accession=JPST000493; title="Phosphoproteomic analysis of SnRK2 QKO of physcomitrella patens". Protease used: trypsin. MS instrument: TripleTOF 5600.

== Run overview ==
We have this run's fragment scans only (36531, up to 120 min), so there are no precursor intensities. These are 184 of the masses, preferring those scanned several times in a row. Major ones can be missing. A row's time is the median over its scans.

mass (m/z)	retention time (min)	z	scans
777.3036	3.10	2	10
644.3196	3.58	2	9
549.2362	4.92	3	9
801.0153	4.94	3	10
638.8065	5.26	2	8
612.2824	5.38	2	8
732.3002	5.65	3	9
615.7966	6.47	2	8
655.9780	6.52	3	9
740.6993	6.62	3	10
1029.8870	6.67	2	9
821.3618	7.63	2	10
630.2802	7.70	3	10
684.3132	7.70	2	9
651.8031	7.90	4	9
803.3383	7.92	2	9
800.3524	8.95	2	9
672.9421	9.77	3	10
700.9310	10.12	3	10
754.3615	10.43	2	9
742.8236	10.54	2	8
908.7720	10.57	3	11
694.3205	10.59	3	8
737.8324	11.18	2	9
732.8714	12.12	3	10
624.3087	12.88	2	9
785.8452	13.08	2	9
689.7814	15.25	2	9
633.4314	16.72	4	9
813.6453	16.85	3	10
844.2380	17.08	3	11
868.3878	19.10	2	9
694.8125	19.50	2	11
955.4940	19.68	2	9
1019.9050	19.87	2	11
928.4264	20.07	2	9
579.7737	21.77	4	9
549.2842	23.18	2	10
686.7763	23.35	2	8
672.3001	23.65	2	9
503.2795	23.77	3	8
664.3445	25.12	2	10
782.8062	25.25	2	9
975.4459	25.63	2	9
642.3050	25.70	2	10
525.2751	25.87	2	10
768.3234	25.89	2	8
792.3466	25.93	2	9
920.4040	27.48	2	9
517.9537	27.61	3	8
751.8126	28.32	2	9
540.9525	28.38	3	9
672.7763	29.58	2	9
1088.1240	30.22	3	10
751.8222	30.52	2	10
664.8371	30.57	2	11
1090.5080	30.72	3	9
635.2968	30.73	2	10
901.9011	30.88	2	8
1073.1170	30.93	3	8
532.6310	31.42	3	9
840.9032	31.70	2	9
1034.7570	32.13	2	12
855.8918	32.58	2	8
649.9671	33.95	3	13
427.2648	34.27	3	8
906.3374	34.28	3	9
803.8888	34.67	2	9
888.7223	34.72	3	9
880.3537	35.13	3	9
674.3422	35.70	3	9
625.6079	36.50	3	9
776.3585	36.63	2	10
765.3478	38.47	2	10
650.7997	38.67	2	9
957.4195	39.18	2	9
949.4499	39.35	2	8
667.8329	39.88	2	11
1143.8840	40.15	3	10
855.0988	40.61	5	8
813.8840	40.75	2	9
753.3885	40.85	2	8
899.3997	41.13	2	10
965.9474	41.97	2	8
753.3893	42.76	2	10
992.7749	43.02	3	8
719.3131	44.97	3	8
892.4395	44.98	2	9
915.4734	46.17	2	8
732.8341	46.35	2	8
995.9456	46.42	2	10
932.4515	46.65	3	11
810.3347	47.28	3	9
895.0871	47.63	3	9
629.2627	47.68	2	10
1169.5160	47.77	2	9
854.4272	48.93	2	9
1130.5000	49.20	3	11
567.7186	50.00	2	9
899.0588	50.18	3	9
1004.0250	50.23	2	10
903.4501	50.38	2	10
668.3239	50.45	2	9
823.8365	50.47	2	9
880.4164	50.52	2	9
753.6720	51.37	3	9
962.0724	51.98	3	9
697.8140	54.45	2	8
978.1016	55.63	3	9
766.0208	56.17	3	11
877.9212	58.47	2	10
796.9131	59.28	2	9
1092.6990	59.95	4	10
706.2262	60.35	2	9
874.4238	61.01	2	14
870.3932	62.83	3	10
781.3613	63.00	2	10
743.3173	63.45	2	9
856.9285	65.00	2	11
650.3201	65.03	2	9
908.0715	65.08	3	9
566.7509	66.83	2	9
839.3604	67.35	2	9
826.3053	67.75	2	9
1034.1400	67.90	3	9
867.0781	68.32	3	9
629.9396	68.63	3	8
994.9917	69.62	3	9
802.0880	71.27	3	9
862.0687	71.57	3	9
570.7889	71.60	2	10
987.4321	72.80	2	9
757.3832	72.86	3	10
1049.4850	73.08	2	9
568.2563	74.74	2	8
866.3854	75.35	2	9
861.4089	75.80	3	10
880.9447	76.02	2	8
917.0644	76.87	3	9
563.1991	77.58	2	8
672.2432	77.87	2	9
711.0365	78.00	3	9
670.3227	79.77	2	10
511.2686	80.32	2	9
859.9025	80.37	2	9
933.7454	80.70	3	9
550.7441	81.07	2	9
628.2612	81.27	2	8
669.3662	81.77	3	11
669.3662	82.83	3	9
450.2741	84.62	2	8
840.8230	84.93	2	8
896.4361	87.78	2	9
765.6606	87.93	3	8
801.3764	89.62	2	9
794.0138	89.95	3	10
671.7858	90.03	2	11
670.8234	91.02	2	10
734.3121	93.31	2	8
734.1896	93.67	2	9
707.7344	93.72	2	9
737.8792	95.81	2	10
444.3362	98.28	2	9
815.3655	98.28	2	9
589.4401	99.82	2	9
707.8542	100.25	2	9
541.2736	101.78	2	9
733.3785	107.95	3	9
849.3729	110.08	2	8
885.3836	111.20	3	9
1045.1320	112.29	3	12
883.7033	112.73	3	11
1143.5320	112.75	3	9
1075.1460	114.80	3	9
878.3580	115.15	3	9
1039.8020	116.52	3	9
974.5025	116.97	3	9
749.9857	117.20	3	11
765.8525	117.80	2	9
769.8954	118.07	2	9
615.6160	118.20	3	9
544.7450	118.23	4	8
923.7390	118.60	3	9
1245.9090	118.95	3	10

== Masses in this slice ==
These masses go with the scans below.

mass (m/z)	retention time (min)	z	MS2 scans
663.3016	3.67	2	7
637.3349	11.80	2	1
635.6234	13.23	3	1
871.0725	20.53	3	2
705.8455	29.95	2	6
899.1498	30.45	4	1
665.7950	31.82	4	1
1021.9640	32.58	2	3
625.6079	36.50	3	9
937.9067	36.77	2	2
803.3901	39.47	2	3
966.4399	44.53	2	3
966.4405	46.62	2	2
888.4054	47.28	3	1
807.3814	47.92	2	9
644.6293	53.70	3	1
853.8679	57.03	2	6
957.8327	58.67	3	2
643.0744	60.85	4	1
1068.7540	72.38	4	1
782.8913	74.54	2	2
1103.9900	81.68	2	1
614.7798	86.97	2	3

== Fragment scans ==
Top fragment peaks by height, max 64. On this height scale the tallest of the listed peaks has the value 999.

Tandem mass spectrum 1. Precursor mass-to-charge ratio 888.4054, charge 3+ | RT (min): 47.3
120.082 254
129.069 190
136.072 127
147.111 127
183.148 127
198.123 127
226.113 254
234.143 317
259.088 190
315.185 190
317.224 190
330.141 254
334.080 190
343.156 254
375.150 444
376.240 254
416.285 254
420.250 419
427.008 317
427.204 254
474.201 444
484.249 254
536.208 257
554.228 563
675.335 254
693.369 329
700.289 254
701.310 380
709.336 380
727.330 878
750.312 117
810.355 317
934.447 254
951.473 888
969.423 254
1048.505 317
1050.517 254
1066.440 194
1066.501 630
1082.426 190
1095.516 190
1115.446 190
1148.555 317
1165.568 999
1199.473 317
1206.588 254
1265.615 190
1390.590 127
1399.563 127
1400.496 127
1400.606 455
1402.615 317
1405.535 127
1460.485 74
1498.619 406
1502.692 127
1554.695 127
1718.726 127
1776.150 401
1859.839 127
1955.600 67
Top hit: S(ph)VSSISSNNGSVEAVVDGNSSSVSVSK (0.35); alternatively SVS(ph)SISSNNGSVEAVVDGNSSSVSVSK (0.35); alternatively SVSS(ph)ISSNNGSVEAVVDGNSSSVSVSK (0.15)
The peaks do not settle the modification site.
Fragment assignments for the leading candidate: 147.111 = y1 +K, 234.143 = y2 +S, 420.250 = y4 +SV, 693.369 = y7 +SSV, 951.473 = y10 +GNS, 1066.501 = y11 +D, 1165.568 = y12 +V, 554.228 = b5, 1199.473 = b12, 1399.563 = b14 +EA, 1498.619 = b15 +V, 934.447 = y10-NH3, 1048.505 = y11-H2O, 1148.555 = y12-NH3, 343.156 = b4-H3PO4, 536.208 = b5-H2O, 1082.426 = b11-H2O

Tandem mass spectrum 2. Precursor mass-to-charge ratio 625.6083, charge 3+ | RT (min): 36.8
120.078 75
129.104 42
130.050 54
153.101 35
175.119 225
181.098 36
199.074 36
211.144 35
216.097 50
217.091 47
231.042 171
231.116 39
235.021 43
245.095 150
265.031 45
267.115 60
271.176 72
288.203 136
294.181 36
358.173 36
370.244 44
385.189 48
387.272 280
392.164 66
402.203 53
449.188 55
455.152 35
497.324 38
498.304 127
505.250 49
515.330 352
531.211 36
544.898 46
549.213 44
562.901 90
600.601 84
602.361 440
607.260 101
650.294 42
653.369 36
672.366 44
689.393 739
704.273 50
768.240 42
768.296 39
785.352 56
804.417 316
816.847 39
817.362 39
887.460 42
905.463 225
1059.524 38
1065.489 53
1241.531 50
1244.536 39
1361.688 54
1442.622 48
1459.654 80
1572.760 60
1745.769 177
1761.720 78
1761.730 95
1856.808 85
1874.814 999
Top hit: LPM(ox)FGC(gsh)TDSSQVLR (0.85)
Fragment assignments: 175.119 = y1 +R, 288.203 = y2 +L, 387.272 = y3 +V, 515.330 = y4 +Q, 602.361 = y5 +S, 689.393 = y6 +S, 804.417 = y7 +D, 905.463 = y8 +T, 1761.720 = y13, 211.144 = b2 +LP, 358.173 = b3 +M(ox), 505.250 = b4 +F, 271.176 = y2-NH3, 370.244 = y3-NH3, 498.304 = y4-NH3, 672.366 = y6-NH3, 887.460 = y8-H2O, 294.181 = b3-CH4SO, 1874.814 = precursor, 216.097 = int SQ, 245.095 = int PM(ox), 392.164 = int PM(ox)F, 120.078 = imm F

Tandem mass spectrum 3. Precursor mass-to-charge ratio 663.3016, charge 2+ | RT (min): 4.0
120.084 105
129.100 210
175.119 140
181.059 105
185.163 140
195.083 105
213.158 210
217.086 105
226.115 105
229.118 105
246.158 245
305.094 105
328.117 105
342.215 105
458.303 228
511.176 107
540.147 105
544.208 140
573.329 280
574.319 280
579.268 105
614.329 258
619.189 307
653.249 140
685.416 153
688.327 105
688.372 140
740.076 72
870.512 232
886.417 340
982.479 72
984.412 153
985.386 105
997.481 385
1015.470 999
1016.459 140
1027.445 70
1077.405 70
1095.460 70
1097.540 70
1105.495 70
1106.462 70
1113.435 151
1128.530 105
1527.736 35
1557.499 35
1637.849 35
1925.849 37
Top hit: VIES(ph)EDDLVAR (0.99)
Fragment assignments: 175.119 = y1 +R, 246.158 = y2 +A, 458.303 = y4 +LV, 573.329 = y5 +D, 688.372 = y6 +D, 984.412 = y8 +S(ph)E, 1113.435 = y9 +E, 213.158 = b2 +VI, 886.417 = y8-H3PO4, 1015.470 = y9-H3PO4, 982.479 = b9-H3PO4, 185.163 = a2, 229.118 = int DL

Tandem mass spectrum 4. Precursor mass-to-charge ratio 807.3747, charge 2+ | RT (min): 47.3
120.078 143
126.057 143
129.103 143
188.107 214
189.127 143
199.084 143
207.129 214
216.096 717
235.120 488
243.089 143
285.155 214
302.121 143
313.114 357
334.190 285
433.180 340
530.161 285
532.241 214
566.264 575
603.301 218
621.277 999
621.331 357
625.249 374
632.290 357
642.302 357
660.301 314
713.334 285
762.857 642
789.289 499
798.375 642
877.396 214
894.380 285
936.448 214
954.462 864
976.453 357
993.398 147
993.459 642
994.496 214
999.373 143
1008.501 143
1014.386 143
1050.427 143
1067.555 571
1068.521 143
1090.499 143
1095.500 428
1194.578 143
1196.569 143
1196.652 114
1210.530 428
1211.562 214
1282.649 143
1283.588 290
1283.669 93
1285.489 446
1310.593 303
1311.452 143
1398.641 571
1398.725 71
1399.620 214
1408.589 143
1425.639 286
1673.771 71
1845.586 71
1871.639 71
Top hit: NTDSELPHVPGYDVA (0.99)
Fragment assignments: 621.277 = y6, 954.462 = y9 +PHV, 1067.555 = y10 +L, 1196.569 = y11 +E, 642.302 = y12(2+) +S, 1398.641 = y13 +D, 216.096 = b2 +NT, 894.380 = b8, 993.459 = b9 +V, 1090.499 = b10 +P, 1310.593 = b12 +GY, 1425.639 = b13 +D, 762.857 = b14(2+) +V, 936.448 = y9-H2O, 313.114 = b3-H2O, 530.161 = b5-NH3, 976.453 = b9-NH3, 1408.589 = b13-NH3, 798.375 = precursor-H2O(2+), 235.120 = int PH, 532.241 = int PGYDV

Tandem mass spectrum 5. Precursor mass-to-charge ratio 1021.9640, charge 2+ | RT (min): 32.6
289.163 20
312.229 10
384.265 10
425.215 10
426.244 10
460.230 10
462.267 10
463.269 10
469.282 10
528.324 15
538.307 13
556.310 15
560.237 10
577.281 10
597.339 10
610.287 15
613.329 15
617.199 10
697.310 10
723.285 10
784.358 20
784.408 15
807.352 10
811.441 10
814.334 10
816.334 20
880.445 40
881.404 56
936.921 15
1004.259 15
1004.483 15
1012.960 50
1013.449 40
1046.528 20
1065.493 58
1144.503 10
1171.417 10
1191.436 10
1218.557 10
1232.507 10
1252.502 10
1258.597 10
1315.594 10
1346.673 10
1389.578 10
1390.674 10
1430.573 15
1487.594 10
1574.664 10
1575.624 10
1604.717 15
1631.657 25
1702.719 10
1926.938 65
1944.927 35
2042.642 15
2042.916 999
Top hit: GLGLAGSGPTS(ph)PSPSSSSFGGR (0.98)
Fragment assignments: 289.163 = y3 +GGR, 610.287 = y6 +SSF, 784.358 = y8 +SS, 881.404 = y9 +P, 1065.493 = y11 +PS, 1232.507 = y12 +S(ph), 1430.573 = y14 +PT, 1487.594 = y15 +G, 1574.664 = y16 +S, 1631.657 = y17 +G, 816.334 = y17(2+), 1702.719 = y18 +A, 936.921 = y20(2+) +GL, 469.282 = b6, 556.310 = b7 +S, 613.329 = b8 +G, 811.441 = b10 +PT, 1604.717 = y18-H3PO4, 538.307 = b7-H2O, 880.445 = b11-H3PO4, 1144.503 = b13-H2O, 1012.960 = precursor-H2O(2+), 1013.449 = precursor-NH3(2+), 2042.916 = precursor

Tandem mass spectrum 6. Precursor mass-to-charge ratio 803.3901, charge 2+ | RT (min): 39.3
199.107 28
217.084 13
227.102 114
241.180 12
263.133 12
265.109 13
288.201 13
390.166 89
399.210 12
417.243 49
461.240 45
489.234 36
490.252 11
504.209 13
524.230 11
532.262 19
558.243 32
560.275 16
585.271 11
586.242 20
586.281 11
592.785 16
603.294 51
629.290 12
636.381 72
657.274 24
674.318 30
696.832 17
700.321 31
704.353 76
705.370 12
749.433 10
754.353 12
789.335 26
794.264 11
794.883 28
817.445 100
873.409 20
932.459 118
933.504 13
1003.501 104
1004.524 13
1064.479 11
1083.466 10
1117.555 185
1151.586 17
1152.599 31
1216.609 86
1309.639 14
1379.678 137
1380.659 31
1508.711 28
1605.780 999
Top hit: PEYVNADITADELR (0.99)
Fragment assignments: 288.201 = y2 +LR, 417.243 = y3 +E, 532.262 = y4 +D, 704.353 = y6 +TA, 817.445 = y7 +I, 932.459 = y8 +D, 1003.501 = y9 +A, 1117.555 = y10 +N, 1216.609 = y11 +V, 1379.678 = y12 +Y, 1508.711 = y13 +E, 227.102 = b2 +PE, 390.166 = b3 +Y, 489.234 = b4 +V, 674.318 = b6 +NA, 789.335 = b7 +D, 586.281 = y5-NH3, 585.271 = b5-H2O, 586.242 = b5-NH3, 657.274 = b6-NH3, 199.107 = a2, 461.240 = a4, 794.883 = precursor-NH3(2+)

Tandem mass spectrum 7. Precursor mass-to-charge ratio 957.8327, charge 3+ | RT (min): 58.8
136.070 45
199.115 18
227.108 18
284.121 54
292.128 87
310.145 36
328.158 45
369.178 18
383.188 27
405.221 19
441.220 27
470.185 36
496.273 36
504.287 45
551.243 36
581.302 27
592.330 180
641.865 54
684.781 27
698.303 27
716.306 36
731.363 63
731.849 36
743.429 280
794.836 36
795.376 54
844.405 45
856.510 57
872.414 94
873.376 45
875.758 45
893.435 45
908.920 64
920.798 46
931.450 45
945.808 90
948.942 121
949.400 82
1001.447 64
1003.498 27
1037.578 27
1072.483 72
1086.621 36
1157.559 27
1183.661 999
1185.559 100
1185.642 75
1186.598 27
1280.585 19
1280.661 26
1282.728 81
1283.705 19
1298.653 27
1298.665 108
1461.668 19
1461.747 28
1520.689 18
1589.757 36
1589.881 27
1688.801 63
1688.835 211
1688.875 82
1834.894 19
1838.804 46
Top hit: EGVDSVEGVEAILYQVPETLPADVLTK (0.90)
Fragment assignments: 743.429 = y7, 856.510 = y8 +L, 1086.621 = y10 +ET, 1183.661 = y11 +P, 592.330 = y11(2+), 1282.728 = y12 +V, 641.865 = y12(2+), 716.306 = b7, 872.414 = b9 +GV, 1001.447 = b10 +E, 1072.483 = b11 +A, 1185.559 = b12 +I, 1298.653 = b13 +L, 1589.757 = b15 +YQ, 1688.835 = b16 +V, 470.185 = b5-H2O, 698.303 = b7-H2O, 1280.661 = b13-H2O, 844.405 = a9, 292.128 = int YQ, 496.273 = int PADVL

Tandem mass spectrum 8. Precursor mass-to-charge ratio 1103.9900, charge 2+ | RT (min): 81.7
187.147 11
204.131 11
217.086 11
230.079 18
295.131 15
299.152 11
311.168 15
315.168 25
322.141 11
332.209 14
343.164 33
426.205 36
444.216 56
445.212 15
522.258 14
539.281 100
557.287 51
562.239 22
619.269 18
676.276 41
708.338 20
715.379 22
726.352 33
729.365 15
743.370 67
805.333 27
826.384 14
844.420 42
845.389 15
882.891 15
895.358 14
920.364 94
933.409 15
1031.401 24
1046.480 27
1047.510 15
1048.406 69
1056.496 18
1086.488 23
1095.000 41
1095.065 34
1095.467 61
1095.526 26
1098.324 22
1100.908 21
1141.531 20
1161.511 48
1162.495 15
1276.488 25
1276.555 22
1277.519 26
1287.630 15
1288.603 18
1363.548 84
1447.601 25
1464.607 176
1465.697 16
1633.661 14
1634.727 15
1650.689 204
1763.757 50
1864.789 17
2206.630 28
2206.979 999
Top hit: DNLTLWTSDLQDEGGDDQGK (0.99)
Fragment assignments: 204.131 = y2 +GK, 562.239 = y5 +DDQ, 619.269 = y6 +G, 805.333 = y8 +EG, 920.364 = y9 +D, 1048.406 = y10 +Q, 1161.511 = y11 +L, 1363.548 = y13 +SD, 1464.607 = y14 +T, 1650.689 = y15 +W, 1763.757 = y16 +L, 1864.789 = y17 +T, 230.079 = b2 +DN, 343.164 = b3 +L, 444.216 = b4 +T, 557.287 = b5 +L, 743.370 = b6 +W, 844.420 = b7 +T, 1046.480 = b9 +SD, 1287.630 = b11 +LQ, 1031.401 = y10-NH3, 1447.601 = y14-NH3, 1633.661 = y15-NH3, 426.205 = b4-H2O, 539.281 = b5-H2O, 726.352 = b6-NH3, 1141.531 = b10-H2O, 315.168 = a3, 715.379 = a6, 1095.000 = precursor-H2O(2+), 1095.467 = precursor-NH3(2+), 2206.979 = precursor

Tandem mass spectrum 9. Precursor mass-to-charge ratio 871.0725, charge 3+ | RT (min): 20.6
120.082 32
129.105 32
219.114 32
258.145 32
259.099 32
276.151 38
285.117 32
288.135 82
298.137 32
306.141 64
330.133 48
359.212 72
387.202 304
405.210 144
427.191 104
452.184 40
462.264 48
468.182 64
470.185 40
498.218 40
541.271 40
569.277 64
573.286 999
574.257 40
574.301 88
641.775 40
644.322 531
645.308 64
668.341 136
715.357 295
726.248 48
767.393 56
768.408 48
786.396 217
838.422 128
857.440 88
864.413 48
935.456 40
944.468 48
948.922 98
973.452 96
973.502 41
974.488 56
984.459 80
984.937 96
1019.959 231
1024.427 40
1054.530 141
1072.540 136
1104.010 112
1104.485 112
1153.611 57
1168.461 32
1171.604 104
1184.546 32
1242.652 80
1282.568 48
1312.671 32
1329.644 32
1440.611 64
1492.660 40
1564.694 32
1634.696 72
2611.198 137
Top hit: FASVPSGGGGGVVVASGGGS(ph)SAAAAPAEEK (0.65); alternatively FASVPSGGGGGVVVASGGGSS(ph)AAAAPAEEK (0.15); alternatively FASVPSGGGGGVVVAS(ph)GGGSSAAAAPAEEK (0.10)
The peaks do not settle the modification site.
Fragment assignments for the leading candidate: 276.151 = y2 +EK, 573.286 = y5 +PAE, 644.322 = y6 +A, 715.357 = y7 +A, 786.396 = y8 +A, 857.440 = y9 +A, 944.468 = y10 +S, 641.775 = y14(2+), 1440.611 = y16 +AS, 1104.010 = y26(2+), 219.114 = b2 +FA, 306.141 = b3 +S, 405.210 = b4 +V, 1072.540 = b13, 1171.604 = b14 +V, 1242.652 = b15 +A, 258.145 = y2-H2O, 1184.546 = y14-H3PO4, 288.135 = b3-H2O, 387.202 = b4-H2O, 1054.530 = b13-H2O, 1153.611 = b14-H2O, 838.422 = precursor-H3PO4(3+), 2611.198 = precursor, 298.137 = int PAE, 120.082 = imm F

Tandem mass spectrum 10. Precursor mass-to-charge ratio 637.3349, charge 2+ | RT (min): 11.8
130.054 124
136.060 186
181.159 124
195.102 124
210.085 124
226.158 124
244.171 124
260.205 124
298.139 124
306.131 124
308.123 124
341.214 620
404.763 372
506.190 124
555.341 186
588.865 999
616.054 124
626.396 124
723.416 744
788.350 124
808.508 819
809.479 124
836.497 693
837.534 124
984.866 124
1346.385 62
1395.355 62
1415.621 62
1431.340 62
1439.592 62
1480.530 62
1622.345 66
Top hit: unassigned

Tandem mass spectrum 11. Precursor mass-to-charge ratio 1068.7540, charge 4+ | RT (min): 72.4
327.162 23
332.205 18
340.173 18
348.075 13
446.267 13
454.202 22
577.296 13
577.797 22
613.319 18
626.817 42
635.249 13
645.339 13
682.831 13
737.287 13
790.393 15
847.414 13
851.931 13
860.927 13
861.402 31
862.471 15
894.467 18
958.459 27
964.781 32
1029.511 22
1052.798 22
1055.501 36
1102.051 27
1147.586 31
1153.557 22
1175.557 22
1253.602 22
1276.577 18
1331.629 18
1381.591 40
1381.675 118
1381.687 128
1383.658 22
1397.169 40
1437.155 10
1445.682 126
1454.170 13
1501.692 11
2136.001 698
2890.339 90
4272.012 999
Top hit: TPQPPKLEDM(ox)VEPNQNSFTALESGTS(ph)TKIEAESTAEAVK picked at isotope +1 (0.15); alternatively TPQPPKLEDM(ox)VEPNQNSFTALES(ph)GTSTKIEAESTAEAVK picked at isotope +1 (0.15); alternatively TPQPPKLEDM(ox)VEPNQNSFTALESGT(ph)STKIEAESTAEAVK picked at isotope +1 (0.05); alternatively TPQPPKLEDM(ox)VEPNQNSFTALESGTST(ph)KIEAESTAEAVK picked at isotope +1 (0.05)
The peaks do not settle the modification site.
Fragment assignments for the leading candidate: 446.267 = y4, 1147.586 = y11, 1175.557 = y22(2+), 1397.169 = y26(2+), 2890.339 = y27 +P, 1445.682 = y27(2+), 327.162 = b3 +TPQ, 1153.557 = b10, 626.817 = b11(2+) +V, 1381.675 = b12 +E, 860.927 = b15(2+) +PNQ, 1331.629 = y25-NH3(2+), 1437.155 = y27-NH3(2+), 1501.692 = y28-NH3(2+), 682.831 = b12-NH3(2+), 1276.577 = b23-H2O(2+), 2136.001 = precursor(2+), 454.202 = int PNQN

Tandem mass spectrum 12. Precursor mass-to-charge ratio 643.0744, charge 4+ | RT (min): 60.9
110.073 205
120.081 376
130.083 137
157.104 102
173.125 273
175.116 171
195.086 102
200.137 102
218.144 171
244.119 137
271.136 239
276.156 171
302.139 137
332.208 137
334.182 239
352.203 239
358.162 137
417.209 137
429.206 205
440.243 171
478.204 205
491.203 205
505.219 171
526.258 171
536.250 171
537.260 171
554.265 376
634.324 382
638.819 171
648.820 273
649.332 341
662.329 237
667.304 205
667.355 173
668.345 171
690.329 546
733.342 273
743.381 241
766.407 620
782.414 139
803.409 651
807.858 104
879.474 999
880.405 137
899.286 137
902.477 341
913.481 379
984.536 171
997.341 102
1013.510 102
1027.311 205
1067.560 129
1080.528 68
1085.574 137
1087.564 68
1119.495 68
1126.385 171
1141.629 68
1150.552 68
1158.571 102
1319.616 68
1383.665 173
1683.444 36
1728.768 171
Top hit: SDITHIVFATTSGVNM(ox)PGADHALAK (0.90)
Fragment assignments: 782.414 = y8, 879.474 = y9 +P, 440.243 = y9(2+), 648.820 = y13(2+), 1383.665 = y14 +S, 554.265 = b5, 766.407 = b7 +IV, 913.481 = b8 +F, 1085.574 = b10 +AT, 536.250 = b5-H2O, 649.332 = b6-H2O, 1067.560 = b10-H2O, 638.819 = precursor-NH3(4+), 478.204 = int PGADH, 110.073 = imm H, 120.081 = imm F

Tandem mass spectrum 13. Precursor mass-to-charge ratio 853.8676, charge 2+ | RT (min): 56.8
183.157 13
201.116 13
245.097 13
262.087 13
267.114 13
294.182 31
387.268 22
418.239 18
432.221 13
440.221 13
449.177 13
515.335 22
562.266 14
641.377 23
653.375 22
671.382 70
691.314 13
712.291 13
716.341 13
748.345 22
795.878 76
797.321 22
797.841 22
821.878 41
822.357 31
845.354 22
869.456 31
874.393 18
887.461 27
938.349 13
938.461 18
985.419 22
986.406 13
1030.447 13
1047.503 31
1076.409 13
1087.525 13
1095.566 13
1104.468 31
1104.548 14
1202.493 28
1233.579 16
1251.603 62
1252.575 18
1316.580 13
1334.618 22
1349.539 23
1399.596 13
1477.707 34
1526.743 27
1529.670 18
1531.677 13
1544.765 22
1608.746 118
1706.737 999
Top hit: LPM(ox)FGC(cam)TDS(ph)SQVLR (0.55); alternatively LPM(ox)FGC(cam)TDSS(ph)QVLR (0.40)
The peaks do not settle the modification site.
Fragment assignments for the leading candidate: 387.268 = y3 +VLR, 515.335 = y4 +Q, 985.419 = y8, 1202.493 = y10 +GC(cam), 1349.539 = y11 +F, 797.321 = y13(2+) +PM(ox), 562.266 = b5, 671.382 = y6-H3PO4, 887.461 = y8-H3PO4, 1047.503 = y9-H3PO4, 1251.603 = y11-H3PO4, 748.345 = y13-H3PO4(2+), 845.354 = precursor-NH3(2+)

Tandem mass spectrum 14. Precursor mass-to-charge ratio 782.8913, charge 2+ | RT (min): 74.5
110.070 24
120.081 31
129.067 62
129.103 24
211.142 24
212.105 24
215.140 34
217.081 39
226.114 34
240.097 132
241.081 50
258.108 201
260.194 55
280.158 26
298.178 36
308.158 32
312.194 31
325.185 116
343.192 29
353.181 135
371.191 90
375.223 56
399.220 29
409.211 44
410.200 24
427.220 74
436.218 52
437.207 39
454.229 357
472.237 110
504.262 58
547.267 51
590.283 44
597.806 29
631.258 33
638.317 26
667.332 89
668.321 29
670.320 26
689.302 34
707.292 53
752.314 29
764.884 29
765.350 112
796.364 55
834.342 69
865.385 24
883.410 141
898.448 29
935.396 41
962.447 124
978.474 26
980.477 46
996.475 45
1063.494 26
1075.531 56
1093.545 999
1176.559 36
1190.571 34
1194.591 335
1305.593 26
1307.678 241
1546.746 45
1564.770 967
Top hit: EQITPLSEYEDKL (0.99)
Fragment assignments: 260.194 = y2 +KL, 375.223 = y3 +D, 504.262 = y4 +E, 667.332 = y5 +Y, 796.364 = y6 +E, 883.410 = y7 +S, 996.475 = y8 +L, 1093.545 = y9 +P, 547.267 = y9(2+), 1194.591 = y10 +T, 597.806 = y10(2+), 1307.678 = y11 +I, 258.108 = b2 +EQ, 371.191 = b3 +I, 472.237 = b4 +T, 898.448 = b8, 1190.571 = b10 +YE, 1305.593 = b11 +D, 865.385 = y7-H2O, 978.474 = y8-H2O, 1075.531 = y9-H2O, 1176.559 = y10-H2O, 240.097 = b2-H2O, 241.081 = b2-NH3, 353.181 = b3-H2O, 454.229 = b4-H2O, 343.192 = a3, 1564.770 = precursor, 211.142 = int PL, 215.140 = int IT, 217.081 = int SE, 298.178 = int PLS, 312.194 = int ITP, 399.220 = int TPLS, 427.220 = int PLSE, 590.283 = int PLSEY

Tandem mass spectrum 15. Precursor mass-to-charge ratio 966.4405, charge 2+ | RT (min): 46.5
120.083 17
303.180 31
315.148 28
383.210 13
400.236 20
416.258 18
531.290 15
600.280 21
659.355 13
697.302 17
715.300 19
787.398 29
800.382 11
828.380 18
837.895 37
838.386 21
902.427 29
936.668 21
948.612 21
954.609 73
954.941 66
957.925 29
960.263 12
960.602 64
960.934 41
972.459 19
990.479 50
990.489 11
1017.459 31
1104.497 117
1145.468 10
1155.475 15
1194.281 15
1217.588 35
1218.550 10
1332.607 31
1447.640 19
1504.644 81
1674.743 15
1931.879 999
Top hit: WAGLGN(deam)DISDDQQDIQR (0.99)
Fragment assignments: 303.180 = y2 +QR, 416.258 = y3 +I, 531.290 = y4 +D, 659.355 = y5 +Q, 787.398 = y6 +Q, 902.427 = y7 +D, 1017.459 = y8 +D, 1104.497 = y9 +S, 1217.588 = y10 +I, 1332.607 = y11 +D, 1447.640 = y12 +N(deam), 1504.644 = y13 +G, 1674.743 = y15 +GL, 837.895 = y15(2+), 315.148 = b3 +WAG, 600.280 = b6 +LGN(deam), 715.300 = b7 +D, 828.380 = b8 +I, 1145.468 = b11 +SDD, 800.382 = y14-H2O(2+), 697.302 = b7-H2O, 957.925 = precursor-NH3(2+), 1931.879 = precursor

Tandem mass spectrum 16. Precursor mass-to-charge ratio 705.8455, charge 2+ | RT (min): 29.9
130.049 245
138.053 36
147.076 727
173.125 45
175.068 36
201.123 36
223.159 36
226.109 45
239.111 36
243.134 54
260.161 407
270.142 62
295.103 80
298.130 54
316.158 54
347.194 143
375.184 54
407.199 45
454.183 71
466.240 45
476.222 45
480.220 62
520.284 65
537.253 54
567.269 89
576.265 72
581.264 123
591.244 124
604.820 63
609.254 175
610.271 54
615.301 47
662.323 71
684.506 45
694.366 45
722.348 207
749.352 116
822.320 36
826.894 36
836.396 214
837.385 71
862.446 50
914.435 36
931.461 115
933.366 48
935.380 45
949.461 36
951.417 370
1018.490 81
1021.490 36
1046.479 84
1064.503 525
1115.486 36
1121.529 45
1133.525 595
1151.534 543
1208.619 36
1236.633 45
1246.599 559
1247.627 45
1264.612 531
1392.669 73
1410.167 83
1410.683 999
Top hit: DSPATHINDLSLQ (0.99)
Fragment assignments: 147.076 = y1 +Q, 260.161 = y2 +L, 347.194 = y3 +S, 1208.619 = y11, 604.820 = y11(2+), 609.254 = b6, 722.348 = b7 +I, 836.396 = b8 +N, 951.417 = b9 +D, 1064.503 = b10 +L, 1151.534 = b11 +S, 576.265 = b11(2+), 1264.612 = b12 +L, 130.049 = y1-NH3, 243.134 = y2-NH3, 591.244 = b6-H2O, 1046.479 = b10-H2O, 1133.525 = b11-H2O, 567.269 = b11-H2O(2+), 1246.599 = b12-H2O, 175.068 = a2, 581.264 = a6, 1410.683 = precursor, 201.123 = int LS, 466.240 = int THIN, 480.220 = int HIND

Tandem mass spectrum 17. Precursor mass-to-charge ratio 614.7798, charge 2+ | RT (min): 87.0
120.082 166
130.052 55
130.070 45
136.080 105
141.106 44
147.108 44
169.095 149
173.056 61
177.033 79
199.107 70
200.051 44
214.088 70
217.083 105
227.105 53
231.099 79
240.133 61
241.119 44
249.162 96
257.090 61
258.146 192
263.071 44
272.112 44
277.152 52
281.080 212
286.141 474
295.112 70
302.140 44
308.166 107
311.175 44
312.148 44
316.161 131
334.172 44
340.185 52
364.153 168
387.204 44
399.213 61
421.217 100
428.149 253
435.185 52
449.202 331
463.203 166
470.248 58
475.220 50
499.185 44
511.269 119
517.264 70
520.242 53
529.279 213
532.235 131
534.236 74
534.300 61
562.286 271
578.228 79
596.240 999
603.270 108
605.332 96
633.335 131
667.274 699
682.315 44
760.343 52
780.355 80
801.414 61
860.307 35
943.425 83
Top hit: DGLYIAPAFM(ox)D (0.99)
Fragment assignments: 281.080 = y2 +M(ox)D, 428.149 = y3 +F, 499.185 = y4 +A, 596.240 = y5 +P, 667.274 = y6 +A, 780.355 = y7 +I, 943.425 = y8 +Y, 173.056 = b2 +DG, 286.141 = b3 +L, 449.202 = b4 +Y, 562.286 = b5 +I, 801.414 = b8 +APA, 217.083 = y2-CH4SO, 263.071 = y2-H2O, 364.153 = y3-CH4SO, 435.185 = y4-CH4SO, 578.228 = y5-H2O, 258.146 = a3, 169.095 = int AP, 240.133 = int APA, 249.162 = int LY-CO, 277.152 = int LY, 295.112 = int FM(ox), 387.204 = int APAF, 463.203 = int PAFM(ox), 120.082 = imm F

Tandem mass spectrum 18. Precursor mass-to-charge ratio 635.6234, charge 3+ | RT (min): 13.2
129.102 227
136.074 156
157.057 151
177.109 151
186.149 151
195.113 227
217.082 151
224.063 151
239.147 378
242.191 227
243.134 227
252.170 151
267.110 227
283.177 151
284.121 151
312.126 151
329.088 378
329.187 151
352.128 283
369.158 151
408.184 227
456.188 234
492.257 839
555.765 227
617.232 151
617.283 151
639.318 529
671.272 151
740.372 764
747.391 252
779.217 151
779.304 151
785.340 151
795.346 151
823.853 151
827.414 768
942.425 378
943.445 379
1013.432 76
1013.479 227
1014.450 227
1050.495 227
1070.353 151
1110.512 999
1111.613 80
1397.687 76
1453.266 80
Top hit: SGNS(ph)GALKPADSTFYGPR (0.65); alternatively S(ph)GNSGALKPADSTFYGPR (0.35)
The peaks do not settle the modification site.
Fragment assignments for the leading candidate: 329.187 = y3 +GPR, 492.257 = y4 +Y, 639.318 = y5 +F, 740.372 = y6 +T, 827.414 = y7 +S, 942.425 = y8 +D, 1013.479 = y9 +A, 1110.512 = y10 +P, 555.765 = y10(2+), 795.346 = b8, 456.188 = b6-H3PO4, 136.074 = imm Y

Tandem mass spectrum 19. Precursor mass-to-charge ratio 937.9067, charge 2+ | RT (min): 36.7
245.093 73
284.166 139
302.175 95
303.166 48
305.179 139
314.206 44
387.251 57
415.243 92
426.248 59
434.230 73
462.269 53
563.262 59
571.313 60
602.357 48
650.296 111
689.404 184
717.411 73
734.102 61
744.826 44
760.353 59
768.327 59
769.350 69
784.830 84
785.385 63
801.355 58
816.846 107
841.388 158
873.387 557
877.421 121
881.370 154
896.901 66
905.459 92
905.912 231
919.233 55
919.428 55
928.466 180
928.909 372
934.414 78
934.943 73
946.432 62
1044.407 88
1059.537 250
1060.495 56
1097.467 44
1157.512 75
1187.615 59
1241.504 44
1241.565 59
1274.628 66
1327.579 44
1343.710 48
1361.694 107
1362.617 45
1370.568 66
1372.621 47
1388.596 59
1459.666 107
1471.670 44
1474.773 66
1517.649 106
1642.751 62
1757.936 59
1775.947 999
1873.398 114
Top hit: LPM(ox)FGC(gsh)TDSSQVLR (0.40)
Fragment assignments: 602.357 = y5, 689.404 = y6 +S, 905.459 = y8 +TD, 1370.568 = y10 +GC(gsh), 1517.649 = y11 +F, 881.370 = y13(2+) +PM(ox), 905.912 = precursor-CH4SO(2+), 928.909 = precursor-H2O(2+)

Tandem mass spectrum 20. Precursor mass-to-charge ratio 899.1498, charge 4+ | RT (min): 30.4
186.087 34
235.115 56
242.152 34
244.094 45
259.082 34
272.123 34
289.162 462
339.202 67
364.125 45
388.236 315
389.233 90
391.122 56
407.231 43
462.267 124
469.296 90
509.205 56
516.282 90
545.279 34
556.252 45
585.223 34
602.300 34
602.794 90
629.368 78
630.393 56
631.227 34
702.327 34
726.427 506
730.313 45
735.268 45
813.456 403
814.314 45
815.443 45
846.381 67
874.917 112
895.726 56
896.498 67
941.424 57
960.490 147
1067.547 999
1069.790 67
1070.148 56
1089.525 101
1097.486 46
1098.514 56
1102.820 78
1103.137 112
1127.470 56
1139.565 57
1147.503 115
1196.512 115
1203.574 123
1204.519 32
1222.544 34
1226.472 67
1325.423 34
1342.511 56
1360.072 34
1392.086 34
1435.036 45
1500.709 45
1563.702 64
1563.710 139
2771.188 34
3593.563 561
Top hit: LQARPEVSADPHM(ox)DPGYES(ph)DVNEM(ox)SPLQVGGR (0.90)
Fragment assignments: 289.162 = y3 +GGR, 388.236 = y4 +V, 516.282 = y5 +Q, 629.368 = y6 +L, 726.427 = y7 +P, 813.456 = y8 +S, 407.231 = y8(2+), 960.490 = y9 +M(ox), 1089.525 = y10 +E, 545.279 = y10(2+), 1203.574 = y11 +N, 602.300 = y11(2+), 242.152 = b2 +LQ, 469.296 = b4 +AR, 1067.547 = b10, 1563.710 = b14, 896.498 = y9-CH4SO, 1097.486 = b20-H3PO4(2+), 3593.563 = precursor, 244.094 = int NE, 339.202 = int PLQ

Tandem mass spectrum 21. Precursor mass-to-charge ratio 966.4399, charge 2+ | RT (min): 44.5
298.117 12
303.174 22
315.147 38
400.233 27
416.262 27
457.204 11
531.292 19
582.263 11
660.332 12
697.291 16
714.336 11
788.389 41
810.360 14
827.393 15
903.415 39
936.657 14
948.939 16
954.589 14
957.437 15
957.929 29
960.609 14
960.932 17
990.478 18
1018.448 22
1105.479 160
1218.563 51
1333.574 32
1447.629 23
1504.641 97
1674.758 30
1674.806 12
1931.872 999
Same precursor as scan 15, but 2 min earlier. A modification may sit on another residue here, which would move the fragments between the two sites. Recurring here: scan 15's b3, y2, y3, y4, y12, y13 and y15.
Top hit: WAGLGNDISDDQQ(deam)DIQR (0.95)
Fragment assignments: 303.174 = y2 +QR, 416.262 = y3 +I, 531.292 = y4 +D, 660.332 = y5 +Q(deam), 788.389 = y6 +Q, 903.415 = y7 +D, 1018.448 = y8 +D, 1105.479 = y9 +S, 1218.563 = y10 +I, 1333.574 = y11 +D, 1447.629 = y12 +N, 1504.641 = y13 +G, 1674.758 = y15 +GL, 315.147 = b3 +WAG, 827.393 = b8, 582.263 = b6-NH3, 697.291 = b7-NH3, 957.437 = precursor-H2O(2+), 957.929 = precursor-NH3(2+), 1931.872 = precursor

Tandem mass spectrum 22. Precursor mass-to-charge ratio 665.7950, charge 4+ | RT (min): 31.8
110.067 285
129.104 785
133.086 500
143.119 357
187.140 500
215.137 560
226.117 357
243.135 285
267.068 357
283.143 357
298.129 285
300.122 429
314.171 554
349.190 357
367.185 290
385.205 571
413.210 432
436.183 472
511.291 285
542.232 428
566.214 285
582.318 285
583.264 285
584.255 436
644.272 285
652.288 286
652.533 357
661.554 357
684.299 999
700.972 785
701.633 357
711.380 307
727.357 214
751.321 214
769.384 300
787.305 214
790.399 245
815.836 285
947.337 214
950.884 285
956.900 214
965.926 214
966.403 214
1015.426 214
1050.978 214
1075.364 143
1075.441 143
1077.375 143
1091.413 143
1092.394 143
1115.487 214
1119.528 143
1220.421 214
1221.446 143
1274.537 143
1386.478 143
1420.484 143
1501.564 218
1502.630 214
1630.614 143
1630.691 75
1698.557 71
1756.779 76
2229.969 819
Top hit: ESTLEAVGDKPLAEQC(gsh)TFC(cam)EK (0.85)
Fragment assignments: 436.183 = y3 +C(cam)EK, 583.264 = y4 +F, 684.299 = y5 +T, 1092.394 = y6 +C(gsh), 1220.421 = y7 +Q, 815.836 = y11(2+), 644.272 = y14(3+) +GDK, 1015.426 = y15(2+) +V, 700.972 = y16(3+) +A, 2229.969 = y17 +E, 1115.487 = y17(2+), 129.104 = y1-H2O, 1075.364 = y6-NH3, 956.900 = y14-H2O(2+), 300.122 = b3-H2O, 413.210 = b4-H2O, 769.384 = b8-H2O, 314.171 = int LEA

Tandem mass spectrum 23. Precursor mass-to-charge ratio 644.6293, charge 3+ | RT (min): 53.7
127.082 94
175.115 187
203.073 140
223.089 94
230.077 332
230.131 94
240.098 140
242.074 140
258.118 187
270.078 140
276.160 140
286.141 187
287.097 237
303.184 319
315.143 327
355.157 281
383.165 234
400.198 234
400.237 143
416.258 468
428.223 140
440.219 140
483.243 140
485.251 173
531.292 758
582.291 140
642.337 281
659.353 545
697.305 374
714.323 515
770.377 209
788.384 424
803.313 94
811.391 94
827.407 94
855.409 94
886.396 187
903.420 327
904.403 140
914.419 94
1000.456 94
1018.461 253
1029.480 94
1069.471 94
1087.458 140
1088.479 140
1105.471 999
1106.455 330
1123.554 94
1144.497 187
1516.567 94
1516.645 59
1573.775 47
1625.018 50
Same neutral mass as scan 15, at another charge, but 7 min later. A modification may sit on another residue here, which would move the fragments between the two sites. The peaks in common include scan 15's b3, y3, y4 and y5.
Top hit: WAGLGNDISDDQ(deam)QDIQR (0.95)
Fragment assignments: 416.258 = y3 +IQR, 531.292 = y4 +D, 659.353 = y5 +Q, 788.384 = y6 +Q(deam), 903.420 = y7 +D, 1018.461 = y8 +D, 1105.471 = y9 +S, 315.143 = b3 +WAG, 428.223 = b4 +L, 485.251 = b5 +G, 714.323 = b7 +ND, 827.407 = b8 +I, 914.419 = b9 +S, 1029.480 = b10 +D, 1144.497 = b11 +D, 1516.645 = b14 +Q(deam)QD, 770.377 = y6-H2O, 886.396 = y7-NH3, 1087.458 = y9-H2O, 697.305 = b7-NH3, 230.131 = a2, 400.237 = a4, 230.077 = int ND, 287.097 = int GND

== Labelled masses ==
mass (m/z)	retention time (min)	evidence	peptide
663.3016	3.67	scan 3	VIES(ph)EDDLVAR
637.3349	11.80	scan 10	unknown
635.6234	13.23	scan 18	SGNS(ph)GALKPADSTFYGPR (site uncertain)
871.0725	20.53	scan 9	FASVPSGGGGGVVVASGGGS(ph)SAAAAPAEEK (site uncertain)
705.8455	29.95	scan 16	DSPATHINDLSLQ
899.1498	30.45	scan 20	LQARPEVSADPHM(ox)DPGYES(ph)DVNEM(ox)SPLQVGGR
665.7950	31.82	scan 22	ESTLEAVGDKPLAEQC(gsh)TFC(cam)EK
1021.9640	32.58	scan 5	GLGLAGSGPTS(ph)PSPSSSSFGGR
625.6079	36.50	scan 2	LPM(ox)FGC(gsh)TDSSQVLR
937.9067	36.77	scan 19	LPM(ox)FGC(gsh)TDSSQVLR (only a guess)
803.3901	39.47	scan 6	PEYVNADITADELR
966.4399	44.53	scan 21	WAGLGNDISDDQQ(deam)DIQR
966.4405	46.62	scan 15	WAGLGN(deam)DISDDQQDIQR
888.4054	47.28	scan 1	S(ph)VSSISSNNGSVEAVVDGNSSSVSVSK (site uncertain)
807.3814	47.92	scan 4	NTDSELPHVPGYDVA
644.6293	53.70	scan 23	WAGLGNDISDDQ(deam)QDIQR
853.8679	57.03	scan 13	LPM(ox)FGC(cam)TDS(ph)SQVLR (site uncertain)
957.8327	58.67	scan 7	EGVDSVEGVEAILYQVPETLPADVLTK
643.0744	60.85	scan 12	SDITHIVFATTSGVNM(ox)PGADHALAK
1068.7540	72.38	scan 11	TPQPPKLEDM(ox)VEPNQNSFTALESGTS(ph)TKIEAESTAEAVK picked at isotope +1 (only a guess)
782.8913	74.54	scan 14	EQITPLSEYEDKL
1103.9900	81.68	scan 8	DNLTLWTSDLQDEGGDDQGK
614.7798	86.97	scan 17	DGLYIAPAFM(ox)D